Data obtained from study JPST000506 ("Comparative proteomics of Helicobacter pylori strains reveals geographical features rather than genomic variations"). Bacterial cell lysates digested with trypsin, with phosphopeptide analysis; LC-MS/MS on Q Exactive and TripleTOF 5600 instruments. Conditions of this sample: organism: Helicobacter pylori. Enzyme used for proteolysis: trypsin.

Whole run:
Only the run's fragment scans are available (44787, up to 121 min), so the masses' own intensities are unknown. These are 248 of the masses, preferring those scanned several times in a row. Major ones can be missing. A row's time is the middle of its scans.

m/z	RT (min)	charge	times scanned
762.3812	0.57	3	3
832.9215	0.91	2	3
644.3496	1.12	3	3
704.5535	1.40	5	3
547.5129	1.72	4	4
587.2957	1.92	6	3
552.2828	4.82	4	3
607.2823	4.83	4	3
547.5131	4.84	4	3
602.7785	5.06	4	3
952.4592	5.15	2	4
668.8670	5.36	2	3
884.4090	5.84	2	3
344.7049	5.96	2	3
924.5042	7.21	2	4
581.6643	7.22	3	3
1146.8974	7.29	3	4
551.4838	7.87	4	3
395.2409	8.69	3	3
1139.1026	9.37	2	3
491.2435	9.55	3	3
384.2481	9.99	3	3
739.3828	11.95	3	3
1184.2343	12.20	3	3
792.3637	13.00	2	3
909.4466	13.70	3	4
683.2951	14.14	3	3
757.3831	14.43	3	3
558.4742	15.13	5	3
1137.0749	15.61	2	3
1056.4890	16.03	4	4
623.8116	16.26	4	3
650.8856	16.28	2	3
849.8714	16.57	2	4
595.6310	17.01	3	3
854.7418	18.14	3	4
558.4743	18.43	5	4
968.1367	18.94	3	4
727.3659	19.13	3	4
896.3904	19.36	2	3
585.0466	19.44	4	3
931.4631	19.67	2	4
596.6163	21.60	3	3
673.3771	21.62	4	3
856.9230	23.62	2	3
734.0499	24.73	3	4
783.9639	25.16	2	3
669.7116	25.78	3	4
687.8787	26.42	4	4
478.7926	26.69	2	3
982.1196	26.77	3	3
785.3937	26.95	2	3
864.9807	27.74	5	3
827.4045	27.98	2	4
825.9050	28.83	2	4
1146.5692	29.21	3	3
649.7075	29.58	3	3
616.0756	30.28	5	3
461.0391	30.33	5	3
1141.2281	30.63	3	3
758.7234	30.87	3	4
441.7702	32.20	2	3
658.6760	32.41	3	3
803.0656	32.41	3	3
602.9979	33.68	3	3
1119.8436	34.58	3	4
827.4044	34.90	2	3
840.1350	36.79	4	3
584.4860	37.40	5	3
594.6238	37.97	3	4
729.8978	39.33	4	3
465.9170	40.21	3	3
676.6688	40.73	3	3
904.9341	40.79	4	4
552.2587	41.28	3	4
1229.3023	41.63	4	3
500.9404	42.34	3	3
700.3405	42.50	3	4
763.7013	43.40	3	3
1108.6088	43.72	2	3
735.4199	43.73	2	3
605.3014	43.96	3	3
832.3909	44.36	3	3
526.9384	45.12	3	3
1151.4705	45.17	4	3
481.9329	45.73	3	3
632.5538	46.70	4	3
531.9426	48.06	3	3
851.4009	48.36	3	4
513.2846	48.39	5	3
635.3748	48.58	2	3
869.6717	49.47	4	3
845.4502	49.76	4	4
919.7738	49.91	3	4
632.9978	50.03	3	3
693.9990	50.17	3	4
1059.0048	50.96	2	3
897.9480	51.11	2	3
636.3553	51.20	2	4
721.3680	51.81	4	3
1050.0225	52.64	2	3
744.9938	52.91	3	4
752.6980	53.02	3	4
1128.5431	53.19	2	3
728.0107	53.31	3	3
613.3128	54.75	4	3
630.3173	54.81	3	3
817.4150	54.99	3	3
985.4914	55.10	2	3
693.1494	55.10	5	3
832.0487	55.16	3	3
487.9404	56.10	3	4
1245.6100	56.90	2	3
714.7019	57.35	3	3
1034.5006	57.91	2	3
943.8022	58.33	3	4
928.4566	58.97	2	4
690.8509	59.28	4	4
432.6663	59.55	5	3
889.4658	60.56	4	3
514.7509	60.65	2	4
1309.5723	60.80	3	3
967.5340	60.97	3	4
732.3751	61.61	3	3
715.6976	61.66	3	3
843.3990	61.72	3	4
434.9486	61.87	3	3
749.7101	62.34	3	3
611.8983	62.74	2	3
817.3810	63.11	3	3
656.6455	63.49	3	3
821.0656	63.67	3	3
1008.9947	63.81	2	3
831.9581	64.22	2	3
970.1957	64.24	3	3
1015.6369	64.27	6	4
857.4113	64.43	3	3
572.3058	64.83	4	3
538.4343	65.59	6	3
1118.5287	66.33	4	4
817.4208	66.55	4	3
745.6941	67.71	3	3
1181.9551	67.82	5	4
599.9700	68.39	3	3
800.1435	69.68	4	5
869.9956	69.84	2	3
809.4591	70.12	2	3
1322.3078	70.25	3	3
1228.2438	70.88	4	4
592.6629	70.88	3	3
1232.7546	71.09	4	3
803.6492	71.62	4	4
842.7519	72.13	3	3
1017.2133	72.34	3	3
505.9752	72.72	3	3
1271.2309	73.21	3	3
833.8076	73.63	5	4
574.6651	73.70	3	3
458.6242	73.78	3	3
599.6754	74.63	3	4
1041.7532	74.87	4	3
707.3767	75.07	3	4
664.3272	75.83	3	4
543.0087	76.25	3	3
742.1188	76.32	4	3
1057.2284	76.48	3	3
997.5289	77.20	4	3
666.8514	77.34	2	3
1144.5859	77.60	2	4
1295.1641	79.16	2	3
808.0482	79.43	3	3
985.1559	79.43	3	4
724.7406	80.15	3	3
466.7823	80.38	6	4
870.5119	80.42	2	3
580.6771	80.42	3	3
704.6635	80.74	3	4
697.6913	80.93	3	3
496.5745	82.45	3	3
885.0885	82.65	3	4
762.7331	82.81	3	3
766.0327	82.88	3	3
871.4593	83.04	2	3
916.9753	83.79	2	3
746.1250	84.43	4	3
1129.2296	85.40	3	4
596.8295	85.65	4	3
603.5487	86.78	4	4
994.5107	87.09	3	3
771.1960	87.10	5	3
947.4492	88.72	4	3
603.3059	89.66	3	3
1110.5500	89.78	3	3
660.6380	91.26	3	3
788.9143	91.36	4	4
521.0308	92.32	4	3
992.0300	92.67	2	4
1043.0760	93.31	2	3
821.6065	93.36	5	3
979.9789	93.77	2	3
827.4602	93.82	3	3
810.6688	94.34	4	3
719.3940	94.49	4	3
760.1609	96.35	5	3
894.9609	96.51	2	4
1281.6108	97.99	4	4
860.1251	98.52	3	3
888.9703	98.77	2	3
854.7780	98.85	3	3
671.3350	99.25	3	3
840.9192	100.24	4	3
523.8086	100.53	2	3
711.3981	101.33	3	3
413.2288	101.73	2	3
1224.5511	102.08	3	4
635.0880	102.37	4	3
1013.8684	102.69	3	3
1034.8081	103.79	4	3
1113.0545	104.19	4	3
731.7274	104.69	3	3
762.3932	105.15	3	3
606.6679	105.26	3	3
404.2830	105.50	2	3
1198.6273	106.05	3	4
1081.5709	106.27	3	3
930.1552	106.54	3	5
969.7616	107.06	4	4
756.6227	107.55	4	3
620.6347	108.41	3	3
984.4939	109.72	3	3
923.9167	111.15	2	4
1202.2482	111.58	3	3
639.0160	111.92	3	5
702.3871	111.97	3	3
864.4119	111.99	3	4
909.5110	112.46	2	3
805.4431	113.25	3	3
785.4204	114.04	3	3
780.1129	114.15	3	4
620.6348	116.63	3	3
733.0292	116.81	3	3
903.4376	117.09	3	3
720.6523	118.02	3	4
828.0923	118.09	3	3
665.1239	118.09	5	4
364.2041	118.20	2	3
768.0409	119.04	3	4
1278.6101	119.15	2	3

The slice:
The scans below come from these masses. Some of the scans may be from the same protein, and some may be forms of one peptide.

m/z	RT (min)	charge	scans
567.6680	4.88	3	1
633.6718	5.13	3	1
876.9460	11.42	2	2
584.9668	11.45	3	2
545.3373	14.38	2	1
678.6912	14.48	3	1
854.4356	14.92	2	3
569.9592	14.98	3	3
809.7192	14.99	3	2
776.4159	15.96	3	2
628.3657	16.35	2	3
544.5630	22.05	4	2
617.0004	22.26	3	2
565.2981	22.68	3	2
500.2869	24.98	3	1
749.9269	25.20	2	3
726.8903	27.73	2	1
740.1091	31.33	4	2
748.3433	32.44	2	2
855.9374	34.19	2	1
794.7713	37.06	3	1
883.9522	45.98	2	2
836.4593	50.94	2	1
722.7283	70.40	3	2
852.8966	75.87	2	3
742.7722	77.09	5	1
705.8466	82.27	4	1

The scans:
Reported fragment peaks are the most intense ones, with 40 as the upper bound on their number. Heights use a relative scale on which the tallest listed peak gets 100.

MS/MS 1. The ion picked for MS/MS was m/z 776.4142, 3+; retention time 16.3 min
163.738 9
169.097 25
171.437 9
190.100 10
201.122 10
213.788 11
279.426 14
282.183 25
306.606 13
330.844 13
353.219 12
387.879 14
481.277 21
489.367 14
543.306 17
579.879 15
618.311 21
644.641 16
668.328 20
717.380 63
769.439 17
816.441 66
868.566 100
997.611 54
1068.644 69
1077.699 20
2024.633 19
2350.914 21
Identified fragments: 618.31 (y5), 717.38 (y6), 816.44 (y7), 169.10 (b2), 282.18 (b3), 353.22 (b4), 481.28 (b5)
Sequence: APLAQIAINAGYDGGVVVNEVEK
Est. probability: 90%

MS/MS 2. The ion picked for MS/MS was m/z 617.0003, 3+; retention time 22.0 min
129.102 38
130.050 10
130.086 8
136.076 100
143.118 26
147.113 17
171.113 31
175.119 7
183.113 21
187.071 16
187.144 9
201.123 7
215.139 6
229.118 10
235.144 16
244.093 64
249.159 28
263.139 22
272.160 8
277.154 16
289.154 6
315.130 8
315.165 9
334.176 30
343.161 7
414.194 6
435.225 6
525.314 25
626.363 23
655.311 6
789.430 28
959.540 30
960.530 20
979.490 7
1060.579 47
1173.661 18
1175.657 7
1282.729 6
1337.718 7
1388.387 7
Identified fragments: 147.11 (y1), 525.31 (y4), 626.36 (y5), 959.54 (y8), 1173.66 (y10), 244.09 (b3), 343.16 (b4), 414.19 (b5), 1060.58 (b11), 129.10 (y1-H2O), 130.09 (y1-NH3), 315.17 (a4), 143.12 (int VA-CO), 171.11 (int VA), 187.07 (int GE), 187.14 (int LT-CO), 201.12 (int EV-CO), 215.14 (int LT), 229.12 (int EV), 235.14 (int VY-CO), 249.16 (int YL-CO), 263.14 (int VY), 272.16 (int LTG), 277.15 (int YL), 334.18 (int AVY), 435.23 (int YLTG), 136.08 (Y immonium)
Sequence: GGEVAVYLTGLYTHQIK
Est. probability: 99%

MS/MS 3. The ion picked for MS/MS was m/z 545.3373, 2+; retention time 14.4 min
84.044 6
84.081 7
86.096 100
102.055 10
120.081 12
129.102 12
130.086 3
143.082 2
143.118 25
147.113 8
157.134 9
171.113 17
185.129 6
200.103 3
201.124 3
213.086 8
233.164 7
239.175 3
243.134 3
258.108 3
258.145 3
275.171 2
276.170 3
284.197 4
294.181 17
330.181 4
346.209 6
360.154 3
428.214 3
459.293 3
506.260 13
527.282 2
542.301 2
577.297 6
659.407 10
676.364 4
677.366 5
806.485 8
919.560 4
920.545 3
Identified fragments: 147.11 (y1), 275.17 (y2), 346.21 (y3), 459.29 (y4), 659.41 (y6), 919.56 (y8), 171.11 (b2), 284.20 (b3), 129.10 (y1-H2O), 130.09 (y1-NH3), 258.15 (y2-NH3), 143.12 (a2), 157.13 (int LA-CO), 185.13 (int LA), 200.10 (int AQ), 201.12 (int SL), 84.04 (Q-NH3 immonium), 84.08 (K-NH3 immonium), 86.10 (L/I immonium), 120.08 (F immonium)
Sequence: AVIFSLLAQK
Est. probability: 99%

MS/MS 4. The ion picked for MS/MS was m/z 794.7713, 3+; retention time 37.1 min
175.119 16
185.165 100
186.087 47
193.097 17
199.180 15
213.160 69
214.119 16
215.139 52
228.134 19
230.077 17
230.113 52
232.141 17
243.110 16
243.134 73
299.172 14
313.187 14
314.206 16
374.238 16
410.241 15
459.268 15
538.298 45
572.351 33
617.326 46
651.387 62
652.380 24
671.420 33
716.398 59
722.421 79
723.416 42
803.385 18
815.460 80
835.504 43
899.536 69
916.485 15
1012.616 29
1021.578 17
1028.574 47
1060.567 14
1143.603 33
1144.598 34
Identified fragments: 175.12 (y1), 459.27 (y4), 572.35 (y5), 671.42 (y6), 899.54 (y8), 1012.62 (y9), 213.16 (b2), 314.21 (b3), 1060.57 (b20-NH3++), 185.17 (a2)
Sequence: VLTQANVENDASKIDLVLNVAR
Est. probability: 90%

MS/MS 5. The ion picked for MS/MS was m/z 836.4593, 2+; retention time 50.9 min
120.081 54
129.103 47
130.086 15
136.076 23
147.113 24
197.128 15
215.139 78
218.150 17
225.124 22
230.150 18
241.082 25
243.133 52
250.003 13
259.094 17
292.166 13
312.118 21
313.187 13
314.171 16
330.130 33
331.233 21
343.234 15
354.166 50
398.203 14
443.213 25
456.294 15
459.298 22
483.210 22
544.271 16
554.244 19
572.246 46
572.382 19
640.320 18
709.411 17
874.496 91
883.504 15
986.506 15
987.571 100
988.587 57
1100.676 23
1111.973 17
Identified fragments: 147.11 (y1), 218.15 (y2), 331.23 (y3), 459.30 (y4), 572.38 (y5), 874.50 (y8), 987.57 (y9), 1100.68 (y10), 243.13 (b2), 572.25 (b5), 129.10 (y1-H2O), 130.09 (y1-NH3), 225.12 (b2-H2O), 354.17 (b3-H2O), 483.21 (b4-H2O), 554.24 (b5-H2O), 215.14 (a2), 241.08 (int EE-H2O), 259.09 (int EE), 312.12 (int EEA-H2O), 313.19 (int QLA), 314.17 (int EAI), 330.13 (int EEA), 443.21 (int LEEA)
Sequence: ELEEAIISNTIQLAK
Est. probability: 99%

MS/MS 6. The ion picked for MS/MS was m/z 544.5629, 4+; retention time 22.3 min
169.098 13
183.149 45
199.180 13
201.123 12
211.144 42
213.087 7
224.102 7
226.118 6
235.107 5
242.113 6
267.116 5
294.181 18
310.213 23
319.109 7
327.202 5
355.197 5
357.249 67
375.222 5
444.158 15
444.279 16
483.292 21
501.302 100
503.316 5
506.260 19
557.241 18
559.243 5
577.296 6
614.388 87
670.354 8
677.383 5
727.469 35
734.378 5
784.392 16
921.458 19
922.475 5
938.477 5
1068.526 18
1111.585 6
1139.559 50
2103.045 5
Identified fragments: 357.25 (y3), 444.28 (y4), 501.30 (y5), 577.30 (b10++), 483.29 (y5-H2O), 503.32 (y10-NH3++), 199.18 (a2), 224.10 (int GSP-H2O), 242.11 (int GSP), 310.21 (int PLV), 355.20 (int GSPL)
Sequence: ILGREDNHFAPLVIVGSPLK
Est. probability: 55%

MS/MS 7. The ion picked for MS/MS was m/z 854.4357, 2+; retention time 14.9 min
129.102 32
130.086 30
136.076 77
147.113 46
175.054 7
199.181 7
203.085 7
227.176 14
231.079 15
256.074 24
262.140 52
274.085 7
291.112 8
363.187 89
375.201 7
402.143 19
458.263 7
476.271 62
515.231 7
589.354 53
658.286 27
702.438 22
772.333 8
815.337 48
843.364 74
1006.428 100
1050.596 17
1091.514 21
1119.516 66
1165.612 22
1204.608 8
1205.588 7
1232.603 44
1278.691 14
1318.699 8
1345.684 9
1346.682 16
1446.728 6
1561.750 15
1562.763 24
Identified fragments: 147.11 (y1), 262.14 (y2), 363.19 (y3), 476.27 (y4), 589.35 (y5), 702.44 (y6), 1165.61 (y10), 1278.69 (y11), 231.08 (b2), 658.29 (b6), 772.33 (b7), 843.36 (b8), 1006.43 (b9), 1119.52 (b10), 1232.60 (b11), 1345.68 (b12), 1446.73 (b13), 1561.75 (b14), 129.10 (y1-H2O), 130.09 (y1-NH3), 458.26 (y4-H2O), 203.09 (a2), 1091.51 (a10), 1204.61 (a11), 199.18 (int IL-CO), 227.18 (int IL), 136.08 (Y immonium), 1562.76 (b14 13C)
Sequence: M[+15.9949]T[-18.0106]AQLDNAYILLTDK
Est. probability: 90%

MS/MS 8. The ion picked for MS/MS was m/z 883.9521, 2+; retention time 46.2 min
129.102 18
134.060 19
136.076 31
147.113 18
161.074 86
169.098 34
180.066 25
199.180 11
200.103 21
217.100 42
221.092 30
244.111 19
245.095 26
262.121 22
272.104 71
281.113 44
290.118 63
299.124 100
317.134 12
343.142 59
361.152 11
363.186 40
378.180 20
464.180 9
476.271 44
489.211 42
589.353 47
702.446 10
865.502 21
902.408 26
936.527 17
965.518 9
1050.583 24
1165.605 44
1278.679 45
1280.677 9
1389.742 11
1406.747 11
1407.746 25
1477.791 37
Relative to scan 7, this peptide measures about 59.03 Da heavier. Shared peaks include that scan's y1, y3, y4, y5, y6, y10 and y11. Shifted by that mass: scan 7's b2 to 290.12, b8 to 902.41.
Identified fragments: 147.11 (y1), 363.19 (y3), 476.27 (y4), 589.35 (y5), 702.45 (y6), 865.50 (y7), 936.53 (y8), 1050.58 (y9), 1165.61 (y10), 1278.68 (y11), 1406.75 (y12), 1477.79 (y13), 290.12 (b2), 361.15 (b3), 489.21 (b4), 902.41 (b8), 129.10 (y1-H2O), 1389.74 (y12-NH3), 272.10 (b2-H2O), 343.14 (b3-H2O), 161.07 (a1), 262.12 (a2), 200.10 (int AQ), 136.08 (Y immonium)
Sequence: [+57.0215]-MTAQLDNAYILLTDK
Est. probability: 65%
Not ruled out: M[+57.0215]TAQLDNAYILLTDK, 5%
The site of the modification is ambiguous.

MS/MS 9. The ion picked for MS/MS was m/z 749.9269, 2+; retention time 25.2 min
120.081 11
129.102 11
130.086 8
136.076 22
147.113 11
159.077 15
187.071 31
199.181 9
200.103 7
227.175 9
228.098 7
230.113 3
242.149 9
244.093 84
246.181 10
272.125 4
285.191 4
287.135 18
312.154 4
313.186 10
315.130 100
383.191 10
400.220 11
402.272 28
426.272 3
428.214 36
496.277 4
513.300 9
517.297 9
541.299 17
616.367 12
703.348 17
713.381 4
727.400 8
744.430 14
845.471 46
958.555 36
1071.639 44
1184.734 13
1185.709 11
Identified fragments: 147.11 (y1), 246.18 (y2), 402.27 (y4), 517.30 (y5), 616.37 (y6), 744.43 (y7), 845.47 (y8), 958.56 (y9), 1071.64 (y10), 1184.73 (y11), 187.07 (b2), 244.09 (b3), 315.13 (b4), 428.21 (b5), 541.30 (b6), 129.10 (y1-H2O), 130.09 (y1-NH3), 727.40 (y7-NH3), 159.08 (a2), 287.14 (a4), 400.22 (a5), 513.30 (a6), 199.18 (int IL-CO), 200.10 (int AGA), 227.18 (int IL), 230.11 (int TQ), 242.15 (int GAI), 272.13 (int VDG), 313.19 (int AGAI)
Sequence: DAGAILITQVDGVVK
Est. probability: 99%

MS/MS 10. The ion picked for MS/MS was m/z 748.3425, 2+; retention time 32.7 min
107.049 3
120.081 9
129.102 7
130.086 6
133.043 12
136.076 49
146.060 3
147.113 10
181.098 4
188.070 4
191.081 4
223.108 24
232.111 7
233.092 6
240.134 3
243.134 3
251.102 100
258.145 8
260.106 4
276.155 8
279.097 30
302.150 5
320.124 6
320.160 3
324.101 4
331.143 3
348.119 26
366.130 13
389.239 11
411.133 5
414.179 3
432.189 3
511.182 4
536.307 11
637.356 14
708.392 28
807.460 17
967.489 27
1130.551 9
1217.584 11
Identified fragments: 147.11 (y1), 276.16 (y2), 389.24 (y3), 536.31 (y4), 637.36 (y5), 708.39 (y6), 807.46 (y7), 967.49 (y8), 1130.55 (y9), 1217.58 (y10), 279.10 (b2), 366.13 (b3), 129.10 (y1-H2O), 130.09 (y1-NH3), 258.15 (y2-H2O), 348.12 (b3-H2O), 511.18 (b4-H2O), 251.10 (a2), 232.11 (int C[+57.0215]V-CO), 243.13 (int LE), 260.11 (int C[+57.0215]V), 302.15 (int ATF-H2O), 320.16 (int ATF), 324.10 (int YC[+57.0215]), 331.14 (int C[+57.0215]VA), 411.13 (int SYC[+57.0215]), 432.19 (int C[+57.0215]VAT), 120.08 (F immonium), 133.04 (C(cam) immonium), 136.08 (Y immonium)
Sequence: DYSYC[+57.0215]VATFLEK
Est. probability: 99%

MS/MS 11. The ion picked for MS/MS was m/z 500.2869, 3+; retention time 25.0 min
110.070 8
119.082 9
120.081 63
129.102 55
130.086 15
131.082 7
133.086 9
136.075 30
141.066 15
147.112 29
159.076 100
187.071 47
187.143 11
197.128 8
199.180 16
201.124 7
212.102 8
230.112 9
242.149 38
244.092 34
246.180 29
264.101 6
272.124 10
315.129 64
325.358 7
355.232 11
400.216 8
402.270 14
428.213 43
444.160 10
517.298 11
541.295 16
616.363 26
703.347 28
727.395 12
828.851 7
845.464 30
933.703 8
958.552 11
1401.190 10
The same neutral mass as scan 9, at another charge and at about the same time. The peaks in common include that scan's b6, y1, y2, y4, y5, y6, y8 and y9.
Identified fragments: 147.11 (y1), 246.18 (y2), 402.27 (y4), 517.30 (y5), 616.36 (y6), 845.46 (y8), 958.55 (y9), 187.07 (b2), 244.09 (b3), 315.13 (b4), 428.21 (b5), 541.30 (b6), 129.10 (y1-H2O), 130.09 (y1-NH3), 727.40 (y7-NH3), 159.08 (a2), 400.22 (a5), 212.10 (int TQ-H2O), 230.11 (int TQ), 242.15 (int GAI), 272.12 (int VDG), 355.23 (int GAIL)
Sequence: DAGAILITQVDGVVK
Est. probability: 99%

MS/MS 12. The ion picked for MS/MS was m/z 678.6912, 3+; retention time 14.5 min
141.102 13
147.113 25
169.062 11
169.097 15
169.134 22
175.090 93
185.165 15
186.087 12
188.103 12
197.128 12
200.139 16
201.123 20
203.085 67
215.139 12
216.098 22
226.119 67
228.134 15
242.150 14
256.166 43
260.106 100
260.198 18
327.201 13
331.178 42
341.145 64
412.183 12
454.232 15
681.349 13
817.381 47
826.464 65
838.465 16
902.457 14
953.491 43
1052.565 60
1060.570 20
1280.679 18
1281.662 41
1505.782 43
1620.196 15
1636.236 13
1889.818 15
Identified fragments: 147.11 (y1), 260.20 (y2), 838.47 (y6), 953.49 (y7), 1052.57 (y8), 1280.68 (y10), 1505.78 (y12), 203.09 (b2), 260.11 (b3), 175.09 (a2), 141.10 (int AP-CO), 169.10 (int AP), 226.12 (int PQ), 228.13 (int AGV), 256.17 (int GVV), 327.20 (int AGVV), 341.15 (int PQD), 412.18 (int APQD), 454.23 (int PQDI)
Sequence: MAGVVAPQDIVDYTK[+57.0215]ELK
Est. probability: 45%
Not ruled out: MAGVVAPQDIVDYTKE[+57.0215]LK, 25%
The site of the modification is ambiguous.

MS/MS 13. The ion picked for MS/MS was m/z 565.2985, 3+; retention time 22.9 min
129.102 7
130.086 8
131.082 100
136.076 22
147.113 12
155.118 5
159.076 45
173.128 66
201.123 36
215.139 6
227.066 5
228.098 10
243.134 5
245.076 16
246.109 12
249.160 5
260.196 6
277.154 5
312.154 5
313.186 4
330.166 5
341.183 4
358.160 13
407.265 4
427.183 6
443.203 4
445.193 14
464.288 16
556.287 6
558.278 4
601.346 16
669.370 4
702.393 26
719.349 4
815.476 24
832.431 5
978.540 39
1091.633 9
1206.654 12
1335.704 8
Identified fragments: 147.11 (y1), 260.20 (y2), 407.27 (y3), 464.29 (y4), 601.35 (y5), 702.39 (y6), 815.48 (y7), 978.54 (y8), 1091.63 (y9), 1206.65 (y10), 1335.70 (y11), 159.08 (b2), 246.11 (b3), 129.10 (y1-H2O), 130.09 (y1-NH3), 228.10 (b3-H2O), 341.18 (b4-H2O), 131.08 (a2), 173.13 (int SL-CO), 201.12 (int SL), 215.14 (int LT), 227.07 (int ED-H2O), 243.13 (int LE), 245.08 (int ED), 249.16 (int IY-CO), 277.15 (int IY), 312.15 (int SLE-H2O), 330.17 (int SLE), 358.16 (int LED), 443.20 (int THGF), 445.19 (int SLED), 136.08 (Y immonium)
Sequence: SASLEDIYLTHGFLK
Est. probability: 99%

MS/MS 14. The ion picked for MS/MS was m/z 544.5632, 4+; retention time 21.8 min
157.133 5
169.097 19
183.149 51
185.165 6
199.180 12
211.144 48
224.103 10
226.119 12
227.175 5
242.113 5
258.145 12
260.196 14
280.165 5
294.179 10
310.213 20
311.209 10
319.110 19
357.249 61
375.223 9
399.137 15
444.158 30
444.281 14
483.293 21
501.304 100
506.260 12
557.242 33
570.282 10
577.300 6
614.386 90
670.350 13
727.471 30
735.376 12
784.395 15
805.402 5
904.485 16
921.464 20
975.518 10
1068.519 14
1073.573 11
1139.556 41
Identified fragments: 260.20 (y2), 357.25 (y3), 444.28 (y4), 501.30 (y5), 227.18 (b2), 483.29 (y5-H2O), 199.18 (a2), 224.10 (int GSP-H2O), 242.11 (int GSP), 310.21 (int PLV)
Sequence: ILGREDNHFAPLVIVGSPLK
Est. probability: 85%

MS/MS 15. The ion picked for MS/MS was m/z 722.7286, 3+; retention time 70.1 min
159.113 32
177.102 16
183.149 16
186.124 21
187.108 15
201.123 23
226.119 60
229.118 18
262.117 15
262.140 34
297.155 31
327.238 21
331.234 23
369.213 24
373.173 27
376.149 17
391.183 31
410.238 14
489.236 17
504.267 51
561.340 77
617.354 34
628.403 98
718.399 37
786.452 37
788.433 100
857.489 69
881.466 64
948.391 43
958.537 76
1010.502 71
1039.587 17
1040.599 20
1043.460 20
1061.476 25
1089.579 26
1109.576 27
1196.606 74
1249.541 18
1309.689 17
Identified fragments: 262.14 (y2), 391.18 (y3), 504.27 (y4), 617.35 (y5), 718.40 (y6), 881.47 (y7), 1010.50 (y8), 1109.58 (y9), 1196.61 (y10), 1309.69 (y11), 327.24 (b3), 561.34 (b5), 786.45 (b7), 857.49 (b8), 373.17 (y3-H2O), 1039.59 (b10-H2O), 159.11 (int VS-CO), 187.11 (int VS), 201.12 (int LS), 226.12 (int PQ), 229.12 (int VE), 297.16 (int PQA), 410.24 (int PQAL), 1040.60 (b10-H2O 13C)
Sequence: KVVSFPQALSVEYTLLEDK
Est. probability: 99%

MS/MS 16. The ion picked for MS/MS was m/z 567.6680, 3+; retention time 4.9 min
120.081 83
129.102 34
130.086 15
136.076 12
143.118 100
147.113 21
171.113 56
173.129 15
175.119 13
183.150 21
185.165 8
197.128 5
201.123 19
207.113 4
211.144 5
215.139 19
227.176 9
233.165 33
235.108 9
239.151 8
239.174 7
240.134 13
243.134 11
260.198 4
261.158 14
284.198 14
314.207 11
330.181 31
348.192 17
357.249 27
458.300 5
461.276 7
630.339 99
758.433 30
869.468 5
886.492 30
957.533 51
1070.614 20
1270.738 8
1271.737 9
Against scan 3, the neutral mass is about 611.32 Da heavier. The peaks in common include scan 3's b2 and b3. Shifted by that mass: that scan's y1 to 758.43 (y6 here), y2 to 886.49 (y7 here), y3 to 957.53 (y8 here), y4 to 1070.61 (y9 here), y6 to 1270.74 (y11 here).
Identified fragments: 175.12 (y1), 630.34 (y5), 758.43 (y6), 886.49 (y7), 957.53 (y8), 1070.61 (y9), 1270.74 (y11), 171.11 (b2), 284.20 (b3), 869.47 (y7-NH3), 143.12 (a2), 173.13 (int SL-CO), 201.12 (int SL), 207.11 (int FS-CO), 227.18 (int LL), 233.17 (int IF-CO), 235.11 (int FS), 261.16 (int IF), 314.21 (int SLL), 330.18 (int IFS-H2O), 348.19 (int IFS), 461.28 (int IFSL), 120.08 (F immonium), 1271.74 (y11 13C)
Sequence: AVIFSLLAQKPC[+57.0215]VVR
Est. probability: 99%

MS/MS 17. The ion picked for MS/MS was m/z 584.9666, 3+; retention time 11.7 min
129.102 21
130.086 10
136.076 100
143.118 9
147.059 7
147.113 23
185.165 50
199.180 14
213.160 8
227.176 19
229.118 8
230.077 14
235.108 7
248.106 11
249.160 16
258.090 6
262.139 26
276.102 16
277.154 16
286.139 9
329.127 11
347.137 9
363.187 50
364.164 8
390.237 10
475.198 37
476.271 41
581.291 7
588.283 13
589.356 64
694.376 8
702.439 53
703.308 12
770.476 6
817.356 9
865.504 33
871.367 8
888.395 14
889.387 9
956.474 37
Relative to scan 7, this peptide measures about 45.02 Da heavier. Shared peaks include scan 7's y1, y2, y3, y4, y5 and y6. Shifted by that mass: that scan's b2 to 276.10, b6 to 703.31, b7 to 817.36, b8 to 888.40.
Identified fragments: 147.11 (y1), 262.14 (y2), 363.19 (y3), 476.27 (y4), 589.36 (y5), 702.44 (y6), 865.50 (y7), 276.10 (b2), 347.14 (b3), 475.20 (b4), 588.28 (b5), 703.31 (b6), 817.36 (b7), 888.40 (b8), 129.10 (y1-H2O), 130.09 (y1-NH3), 258.09 (b2-H2O), 329.13 (b3-H2O), 871.37 (b8-NH3), 147.06 (a1), 248.11 (a2), 199.18 (int IL-CO), 227.18 (int IL), 229.12 (int LD), 230.08 (int DN), 235.11 (int AY), 249.16 (int YI-CO), 277.15 (int YI), 390.24 (int YIL), 136.08 (Y immonium)
Sequence: [+43.0058]-MTAQLDNAYILLTDK
Est. probability: 85%

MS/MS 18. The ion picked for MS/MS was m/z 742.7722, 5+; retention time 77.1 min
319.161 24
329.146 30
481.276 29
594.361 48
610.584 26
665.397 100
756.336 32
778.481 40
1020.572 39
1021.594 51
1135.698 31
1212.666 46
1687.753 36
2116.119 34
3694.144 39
Identified fragments: 481.28 (b5), 594.36 (b6), 665.40 (b7), 778.48 (b8), 329.15 (int DGGV)
Sequence: APLAQIAINAGYDGGVVVNEVEKHEGHFGFNASNGK
Est. probability: 60%

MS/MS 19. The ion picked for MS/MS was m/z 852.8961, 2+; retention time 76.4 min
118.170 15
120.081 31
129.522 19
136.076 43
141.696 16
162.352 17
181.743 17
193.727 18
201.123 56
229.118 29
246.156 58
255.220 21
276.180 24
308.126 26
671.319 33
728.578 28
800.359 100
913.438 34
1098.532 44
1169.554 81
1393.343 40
Identified fragments: 246.16 (y2), 671.32 (y5), 800.36 (y6), 913.44 (y7), 1098.53 (y9), 1169.55 (y10), 229.12 (b2), 201.12 (a2), 308.13 (int SGY), 120.08 (F immonium), 136.08 (Y immonium)
Sequence: DISGYANALEYFDAR
Est. probability: 99%

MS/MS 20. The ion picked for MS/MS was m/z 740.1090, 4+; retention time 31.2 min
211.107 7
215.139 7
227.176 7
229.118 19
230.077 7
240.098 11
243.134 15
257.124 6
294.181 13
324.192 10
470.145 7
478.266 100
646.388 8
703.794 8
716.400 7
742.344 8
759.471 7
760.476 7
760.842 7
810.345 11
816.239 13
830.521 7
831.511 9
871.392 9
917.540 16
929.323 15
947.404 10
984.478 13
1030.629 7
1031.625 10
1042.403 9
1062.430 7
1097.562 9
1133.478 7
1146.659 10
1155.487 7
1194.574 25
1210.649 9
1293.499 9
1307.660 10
Identified fragments: 294.18 (y2), 478.27 (y4), 810.35 (y7), 947.40 (y8), 1062.43 (y9), 1133.48 (y10), 1293.50 (y11), 703.79 (y12++), 229.12 (b2), 1097.56 (b9), 211.11 (b2-H2O), 324.19 (b3-H2O), 1194.57 (b10-H2O), 1307.66 (b11-H2O), 215.14 (int LE-CO), 227.18 (int LL), 230.08 (int ND), 243.13 (int LE), 470.15 (int DHGC[+57.0215])
Sequence: EVLENLRENDLLILC[+57.0215]ADHGC[+57.0215]DPSFK
Est. probability: 90%
Probable co-eluting peptide: ASQQQELGDLDLSALETLKR (3+), giving 646.39 (y5), 759.47 (y6), 917.54 (y8), 1030.63 (y9)

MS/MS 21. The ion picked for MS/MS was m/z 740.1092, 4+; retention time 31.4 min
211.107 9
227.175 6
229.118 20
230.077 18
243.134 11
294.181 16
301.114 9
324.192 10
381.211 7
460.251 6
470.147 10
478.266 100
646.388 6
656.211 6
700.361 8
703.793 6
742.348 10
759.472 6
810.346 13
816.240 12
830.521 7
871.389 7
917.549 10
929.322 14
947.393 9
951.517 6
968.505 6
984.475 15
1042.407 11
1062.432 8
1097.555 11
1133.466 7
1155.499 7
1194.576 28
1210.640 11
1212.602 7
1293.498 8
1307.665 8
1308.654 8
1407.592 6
The same precursor as scan 20 and at about the same time. Shared peaks include that scan's y2, y4, y7, y8, y9, y10, y11 and y12++.
Identified fragments: 294.18 (y2), 381.21 (y3), 478.27 (y4), 810.35 (y7), 947.39 (y8), 1062.43 (y9), 1133.47 (y10), 1293.50 (y11), 703.79 (y12++), 229.12 (b2), 1097.56 (b9), 460.25 (y4-H2O), 211.11 (b2-H2O), 324.19 (b3-H2O), 1194.58 (b10-H2O), 1307.67 (b11-H2O), 1308.65 (b11-NH3), 227.18 (int LL), 230.08 (int ND), 243.13 (int LE), 470.15 (int DHGC[+57.0215])
Sequence: EVLENLRENDLLILC[+57.0215]ADHGC[+57.0215]DPSFK
Est. probability: 98%

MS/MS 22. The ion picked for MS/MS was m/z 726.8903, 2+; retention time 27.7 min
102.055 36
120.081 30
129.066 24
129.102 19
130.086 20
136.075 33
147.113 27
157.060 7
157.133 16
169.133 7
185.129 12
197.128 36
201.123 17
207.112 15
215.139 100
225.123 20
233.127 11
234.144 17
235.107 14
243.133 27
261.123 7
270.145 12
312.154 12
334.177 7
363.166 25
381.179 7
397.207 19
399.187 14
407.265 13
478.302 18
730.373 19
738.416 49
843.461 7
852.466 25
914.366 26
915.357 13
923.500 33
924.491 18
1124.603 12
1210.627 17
Identified fragments: 147.11 (y1), 407.27 (y3), 478.30 (y4), 738.42 (y6), 852.47 (y7), 923.50 (y8), 243.13 (b2), 129.10 (y1-H2O), 130.09 (y1-NH3), 225.12 (b2-H2O), 312.15 (b3-H2O), 399.19 (b4-H2O), 102.06 (a1), 215.14 (a2), 157.13 (int LA-CO), 185.13 (int LA), 201.12 (int IS), 207.11 (int YA-CO), 233.13 (int PY-CO), 235.11 (int YA), 261.12 (int PY), 120.08 (F immonium), 136.08 (Y immonium)
Sequence: EISSLANPYAFLK
Est. probability: 99%

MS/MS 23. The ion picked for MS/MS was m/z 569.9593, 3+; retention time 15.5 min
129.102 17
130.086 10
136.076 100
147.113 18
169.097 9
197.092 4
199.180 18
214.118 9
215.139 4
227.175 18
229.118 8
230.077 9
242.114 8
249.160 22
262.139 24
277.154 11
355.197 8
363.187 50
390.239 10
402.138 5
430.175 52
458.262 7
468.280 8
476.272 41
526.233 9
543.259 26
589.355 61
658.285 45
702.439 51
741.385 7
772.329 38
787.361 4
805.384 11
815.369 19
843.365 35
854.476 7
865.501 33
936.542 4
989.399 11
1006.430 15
Same neutral mass as scan 7, at another charge. Shared peaks include scan 7's b8, b9, y1, y2, y3, y4, y5 and y6.
Identified fragments: 147.11 (y1), 262.14 (y2), 363.19 (y3), 476.27 (y4), 589.36 (y5), 702.44 (y6), 865.50 (y7), 936.54 (y8), 430.18 (b4), 543.26 (b5), 658.29 (b6), 772.33 (b7), 843.37 (b8), 1006.43 (b9), 129.10 (y1-H2O), 130.09 (y1-NH3), 458.26 (y4-H2O), 526.23 (b5-NH3), 989.40 (b9-NH3), 815.37 (a8), 199.18 (int IL-CO), 215.14 (int LT), 227.18 (int IL), 229.12 (int LD), 230.08 (int DN), 249.16 (int YI-CO), 277.15 (int YI), 390.24 (int YIL), 136.08 (Y immonium)
Sequence: M[+15.9949]T[-18.0106]AQLDNAYILLTDK
Est. probability: 85%

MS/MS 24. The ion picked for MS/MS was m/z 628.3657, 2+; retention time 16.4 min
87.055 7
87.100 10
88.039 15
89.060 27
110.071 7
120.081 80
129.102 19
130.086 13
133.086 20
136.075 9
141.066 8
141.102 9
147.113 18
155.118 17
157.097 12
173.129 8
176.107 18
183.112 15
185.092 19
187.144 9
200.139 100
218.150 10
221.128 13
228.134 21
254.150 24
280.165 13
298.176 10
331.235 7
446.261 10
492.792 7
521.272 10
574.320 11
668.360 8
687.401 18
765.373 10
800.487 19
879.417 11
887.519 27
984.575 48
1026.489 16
Identified fragments: 147.11 (y1), 218.15 (y2), 446.26 (y4), 574.32 (y5), 687.40 (y6), 800.49 (y7), 887.52 (y8), 984.58 (y9), 492.79 (y9++), 129.10 (y1-H2O), 130.09 (y1-NH3), 200.14 (y2-H2O), 141.07 (b2-H2O), 254.15 (b3-H2O), 280.17 (int SLP-H2O), 298.18 (int SLP), 668.36 (int PSLLQE)
Sequence: ASLPSLLQEVAK
Est. probability: 99%
Probable co-eluting peptide: NIFNGFDDALK (2+), giving 228.13 (b2), 331.24 (y3), 765.37 (y7), 879.42 (y8), 1026.49 (y9)

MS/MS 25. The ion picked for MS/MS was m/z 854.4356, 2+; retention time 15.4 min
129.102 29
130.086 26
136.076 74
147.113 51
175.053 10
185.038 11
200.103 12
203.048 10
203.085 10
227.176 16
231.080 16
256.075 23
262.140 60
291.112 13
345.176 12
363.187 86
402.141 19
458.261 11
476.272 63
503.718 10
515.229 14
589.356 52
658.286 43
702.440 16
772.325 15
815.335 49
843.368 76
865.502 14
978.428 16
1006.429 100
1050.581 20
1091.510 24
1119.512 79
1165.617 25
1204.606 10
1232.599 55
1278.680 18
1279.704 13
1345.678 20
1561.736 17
The same precursor as scan 7. The peaks in common include that scan's b12, y1, y2, y3, y4, y5, y6 and y10.
Identified fragments: 147.11 (y1), 262.14 (y2), 363.19 (y3), 476.27 (y4), 589.36 (y5), 702.44 (y6), 865.50 (y7), 1050.58 (y9), 1165.62 (y10), 231.08 (b2), 658.29 (b6), 772.33 (b7), 843.37 (b8), 1006.43 (b9), 1119.51 (b10), 1232.60 (b11), 1345.68 (b12), 129.10 (y1-H2O), 130.09 (y1-NH3), 345.18 (y3-H2O), 458.26 (y4-H2O), 203.09 (a2), 978.43 (a9), 1204.61 (a11), 200.10 (int AQ), 227.18 (int IL), 136.08 (Y immonium)
Sequence: M[+15.9949]T[-18.0106]AQLDNAYILLTDK
Est. probability: 90%

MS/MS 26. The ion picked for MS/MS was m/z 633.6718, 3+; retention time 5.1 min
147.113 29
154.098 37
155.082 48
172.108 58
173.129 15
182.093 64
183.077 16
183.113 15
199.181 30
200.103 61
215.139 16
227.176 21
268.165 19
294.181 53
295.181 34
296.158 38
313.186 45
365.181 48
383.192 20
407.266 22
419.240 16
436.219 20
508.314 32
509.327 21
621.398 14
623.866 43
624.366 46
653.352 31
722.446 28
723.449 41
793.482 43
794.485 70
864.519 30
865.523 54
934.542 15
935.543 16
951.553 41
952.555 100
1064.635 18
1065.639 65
Identified fragments: 419.24 (y3), 653.35 (y5), 227.18 (b2), 199.18 (a2)
Sequence: LLLETDSPYLTPHPFR
Est. probability: 60%

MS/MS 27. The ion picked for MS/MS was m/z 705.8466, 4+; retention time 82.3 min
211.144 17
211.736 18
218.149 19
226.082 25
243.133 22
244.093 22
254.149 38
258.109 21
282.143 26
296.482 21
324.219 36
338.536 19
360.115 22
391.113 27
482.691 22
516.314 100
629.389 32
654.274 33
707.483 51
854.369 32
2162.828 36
Identified fragments: nothing assigned
Sequence: unassigned

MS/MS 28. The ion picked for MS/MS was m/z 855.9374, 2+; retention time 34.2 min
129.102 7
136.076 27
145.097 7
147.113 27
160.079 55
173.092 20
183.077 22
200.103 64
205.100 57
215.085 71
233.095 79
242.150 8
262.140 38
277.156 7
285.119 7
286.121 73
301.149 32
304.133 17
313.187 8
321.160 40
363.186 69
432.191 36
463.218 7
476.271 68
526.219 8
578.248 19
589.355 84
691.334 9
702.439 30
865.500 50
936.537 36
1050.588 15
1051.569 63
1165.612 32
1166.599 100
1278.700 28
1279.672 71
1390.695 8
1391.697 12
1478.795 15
Relative to scan 17, the neutral mass is about 42.02 Da lighter. Shared peaks include scan 17's y1, y2, y3, y4, y5, y6 and y7.
Identified fragments: 147.11 (y1), 262.14 (y2), 363.19 (y3), 476.27 (y4), 589.36 (y5), 702.44 (y6), 865.50 (y7), 936.54 (y8), 1051.57 (y9), 1166.60 (y10), 1279.67 (y11), 233.10 (b2), 304.13 (b3), 432.19 (b4), 129.10 (y1-H2O), 215.09 (b2-H2O), 286.12 (b3-H2O), 205.10 (a2), 145.10 (int TA-CO), 173.09 (int TA), 200.10 (int AQ), 242.15 (int QL), 277.16 (int YI), 301.15 (int TAQ), 313.19 (int AQL), 463.22 (int N[+0.9840]AYI), 136.08 (Y immonium)
Sequence: MTAQLDN[+0.9840]AYILLTDK
Est. probability: 98%

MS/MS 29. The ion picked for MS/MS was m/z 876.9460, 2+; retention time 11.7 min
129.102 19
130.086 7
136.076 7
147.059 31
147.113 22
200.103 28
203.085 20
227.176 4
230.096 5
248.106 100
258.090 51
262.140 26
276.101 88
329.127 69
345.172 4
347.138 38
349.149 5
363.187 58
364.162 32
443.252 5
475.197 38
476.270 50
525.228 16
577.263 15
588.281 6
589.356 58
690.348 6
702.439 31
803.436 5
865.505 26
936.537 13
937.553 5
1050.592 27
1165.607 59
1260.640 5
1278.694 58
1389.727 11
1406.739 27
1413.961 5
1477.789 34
Same neutral mass as scan 17, at another charge and at about the same time. The peaks in common include scan 17's b5, y1, y2, y3, y4, y5, y6 and y7.
Identified fragments: 147.11 (y1), 262.14 (y2), 363.19 (y3), 476.27 (y4), 589.36 (y5), 702.44 (y6), 865.51 (y7), 936.54 (y8), 1050.59 (y9), 1165.61 (y10), 1278.69 (y11), 1406.74 (y12), 1477.79 (y13), 276.10 (b2), 347.14 (b3), 475.20 (b4), 588.28 (b5), 129.10 (y1-H2O), 130.09 (y1-NH3), 1389.73 (y12-NH3), 258.09 (b2-H2O), 329.13 (b3-H2O), 147.06 (a1), 248.11 (a2), 200.10 (int AQ), 227.18 (int IL), 349.15 (int NAY), 443.25 (int LLTD), 136.08 (Y immonium)
Sequence: [+43.0058]-MTAQLDNAYILLTDK
Est. probability: 85%

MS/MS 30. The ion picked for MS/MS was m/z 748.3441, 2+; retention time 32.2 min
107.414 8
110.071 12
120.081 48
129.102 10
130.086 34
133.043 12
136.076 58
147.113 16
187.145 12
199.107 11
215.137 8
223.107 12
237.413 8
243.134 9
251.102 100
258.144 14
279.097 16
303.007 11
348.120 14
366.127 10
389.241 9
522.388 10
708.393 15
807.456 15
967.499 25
Same precursor as scan 10. The peaks in common include scan 10's b2, b3, y1, y3, y6, y7 and y8.
Identified fragments: 147.11 (y1), 389.24 (y3), 708.39 (y6), 807.46 (y7), 967.50 (y8), 279.10 (b2), 366.13 (b3), 129.10 (y1-H2O), 130.09 (y1-NH3), 258.14 (y2-H2O), 348.12 (b3-H2O), 251.10 (a2), 215.14 (int LE-CO), 243.13 (int LE), 120.08 (F immonium), 133.04 (C(cam) immonium), 136.08 (Y immonium)
Sequence: DYSYC[+57.0215]VATFLEK
Est. probability: 99%

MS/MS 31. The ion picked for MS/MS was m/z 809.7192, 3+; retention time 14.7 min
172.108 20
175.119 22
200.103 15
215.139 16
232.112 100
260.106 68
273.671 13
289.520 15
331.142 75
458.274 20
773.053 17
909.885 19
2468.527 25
Identified fragments: 175.12 (y1), 260.11 (b2), 331.14 (b3), 232.11 (a2)
Sequence: C[+57.0215]VAIGEC[+57.0215]GLDYYRLPELNER
Est. probability: 60%

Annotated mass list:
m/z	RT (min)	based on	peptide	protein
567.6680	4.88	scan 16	AVIFSLLAQKPC[+57.0215]VVR	aroA
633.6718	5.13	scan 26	LLLETDSPYLTPHPFR (uncertain)	ycfH, if the peptide is right
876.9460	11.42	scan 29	[+43.0058]-MTAQLDNAYILLTDK	groEL
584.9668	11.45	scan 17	[+43.0058]-MTAQLDNAYILLTDK	groEL
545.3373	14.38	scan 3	AVIFSLLAQK	aroA
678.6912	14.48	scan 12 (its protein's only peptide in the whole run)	MAGVVAPQDIVDYTK[+57.0215]ELK (only a guess)	DUF1104 domain-containing protein (A0A7K1P0Q4), if the peptide is right (rests on one peptide)
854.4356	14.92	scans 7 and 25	M[+15.9949]T[-18.0106]AQLDNAYILLTDK	groEL
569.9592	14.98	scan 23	M[+15.9949]T[-18.0106]AQLDNAYILLTDK	groEL
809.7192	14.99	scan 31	C[+57.0215]VAIGEC[+57.0215]GLDYYRLPELNER (uncertain)	ycfH, if the peptide is right
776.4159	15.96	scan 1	APLAQIAINAGYDGGVVVNEVEK	groEL
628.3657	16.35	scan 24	ASLPSLLQEVAK	Glycolate oxidase subunit GlcD (A0ABD6QXW4)
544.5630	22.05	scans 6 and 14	ILGREDNHFAPLVIVGSPLK	a variant or close relative of aroA
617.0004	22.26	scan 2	GGEVAVYLTGLYTHQIK	fliS
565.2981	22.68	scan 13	SASLEDIYLTHGFLK	tpiA
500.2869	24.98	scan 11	DAGAILITQVDGVVK	Glycolate oxidase subunit GlcD (A0ABD6QXW4)
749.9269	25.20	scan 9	DAGAILITQVDGVVK	Glycolate oxidase subunit GlcD (A0ABD6QXW4)
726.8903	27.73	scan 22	EISSLANPYAFLK	a variant or close relative of miaA
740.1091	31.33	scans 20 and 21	EVLENLRENDLLILC[+57.0215]ADHGC[+57.0215]DPSFK	deoB
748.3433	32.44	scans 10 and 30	DYSYC[+57.0215]VATFLEK	KH domain-containing protein (A0ABD6HJ67)
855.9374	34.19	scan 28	MTAQLDN[+0.9840]AYILLTDK	groEL
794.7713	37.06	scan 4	VLTQANVENDASKIDLVLNVAR	fliS
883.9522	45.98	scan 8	[+57.0215]-MTAQLDNAYILLTDK (uncertain)	groEL, if the peptide is right
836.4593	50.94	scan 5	ELEEAIISNTIQLAK	a variant or close relative of miaA
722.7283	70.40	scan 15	KVVSFPQALSVEYTLLEDK	KH domain-containing protein (A0ABD6HJ67)
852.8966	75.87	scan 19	DISGYANALEYFDAR	deoB
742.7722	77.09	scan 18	APLAQIAINAGYDGGVVVNEVEKHEGHFGFNASNGK (uncertain)	groEL, if the peptide is right
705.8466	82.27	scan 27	unknown	-

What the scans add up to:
- Scans 1, 7, 17, 23, 25, 28 and 29: 2 peptides of Chaperonin GroEL (groEL, P42383). These scans cover residues 210-224 and 446-468 of its 546 residues. Scans 8 and 18 may belong here too.
- Scans 2 and 4: 2 peptides of Flagellar secretion chaperone FliS (fliS, A0AAE7DUB1). These scans cover residues 73-111 of its 126 residues.
- Scans 3, 14 and 16: 3 peptides of 3-phosphoshikimate 1-carboxyvinyltransferase (aroA, A0A7K1P115) or of its close relatives. Scan 6 may belong here too.
- Scans 5 and 22: 2 peptides of tRNA dimethylallyltransferase (miaA, O25961) or of its close relatives.
- Scans 9, 11 and 24: 2 peptides of Glycolate oxidase subunit GlcD (B0X56_02965, A0ABD6QXW4). These scans cover residues 272-286 and 348-359 of its 459 residues.
- Scans 10, 15 and 30: 2 peptides of KH domain-containing protein (F7209_06180, A0ABD6HJ67). These scans cover residues 18-29 and 33-51 of its 117 residues.
- Scans 19, 20 and 21: 2 peptides of Phosphopentomutase (deoB, P56195). These scans cover residues 314-328 and 331-355 of its 413 residues.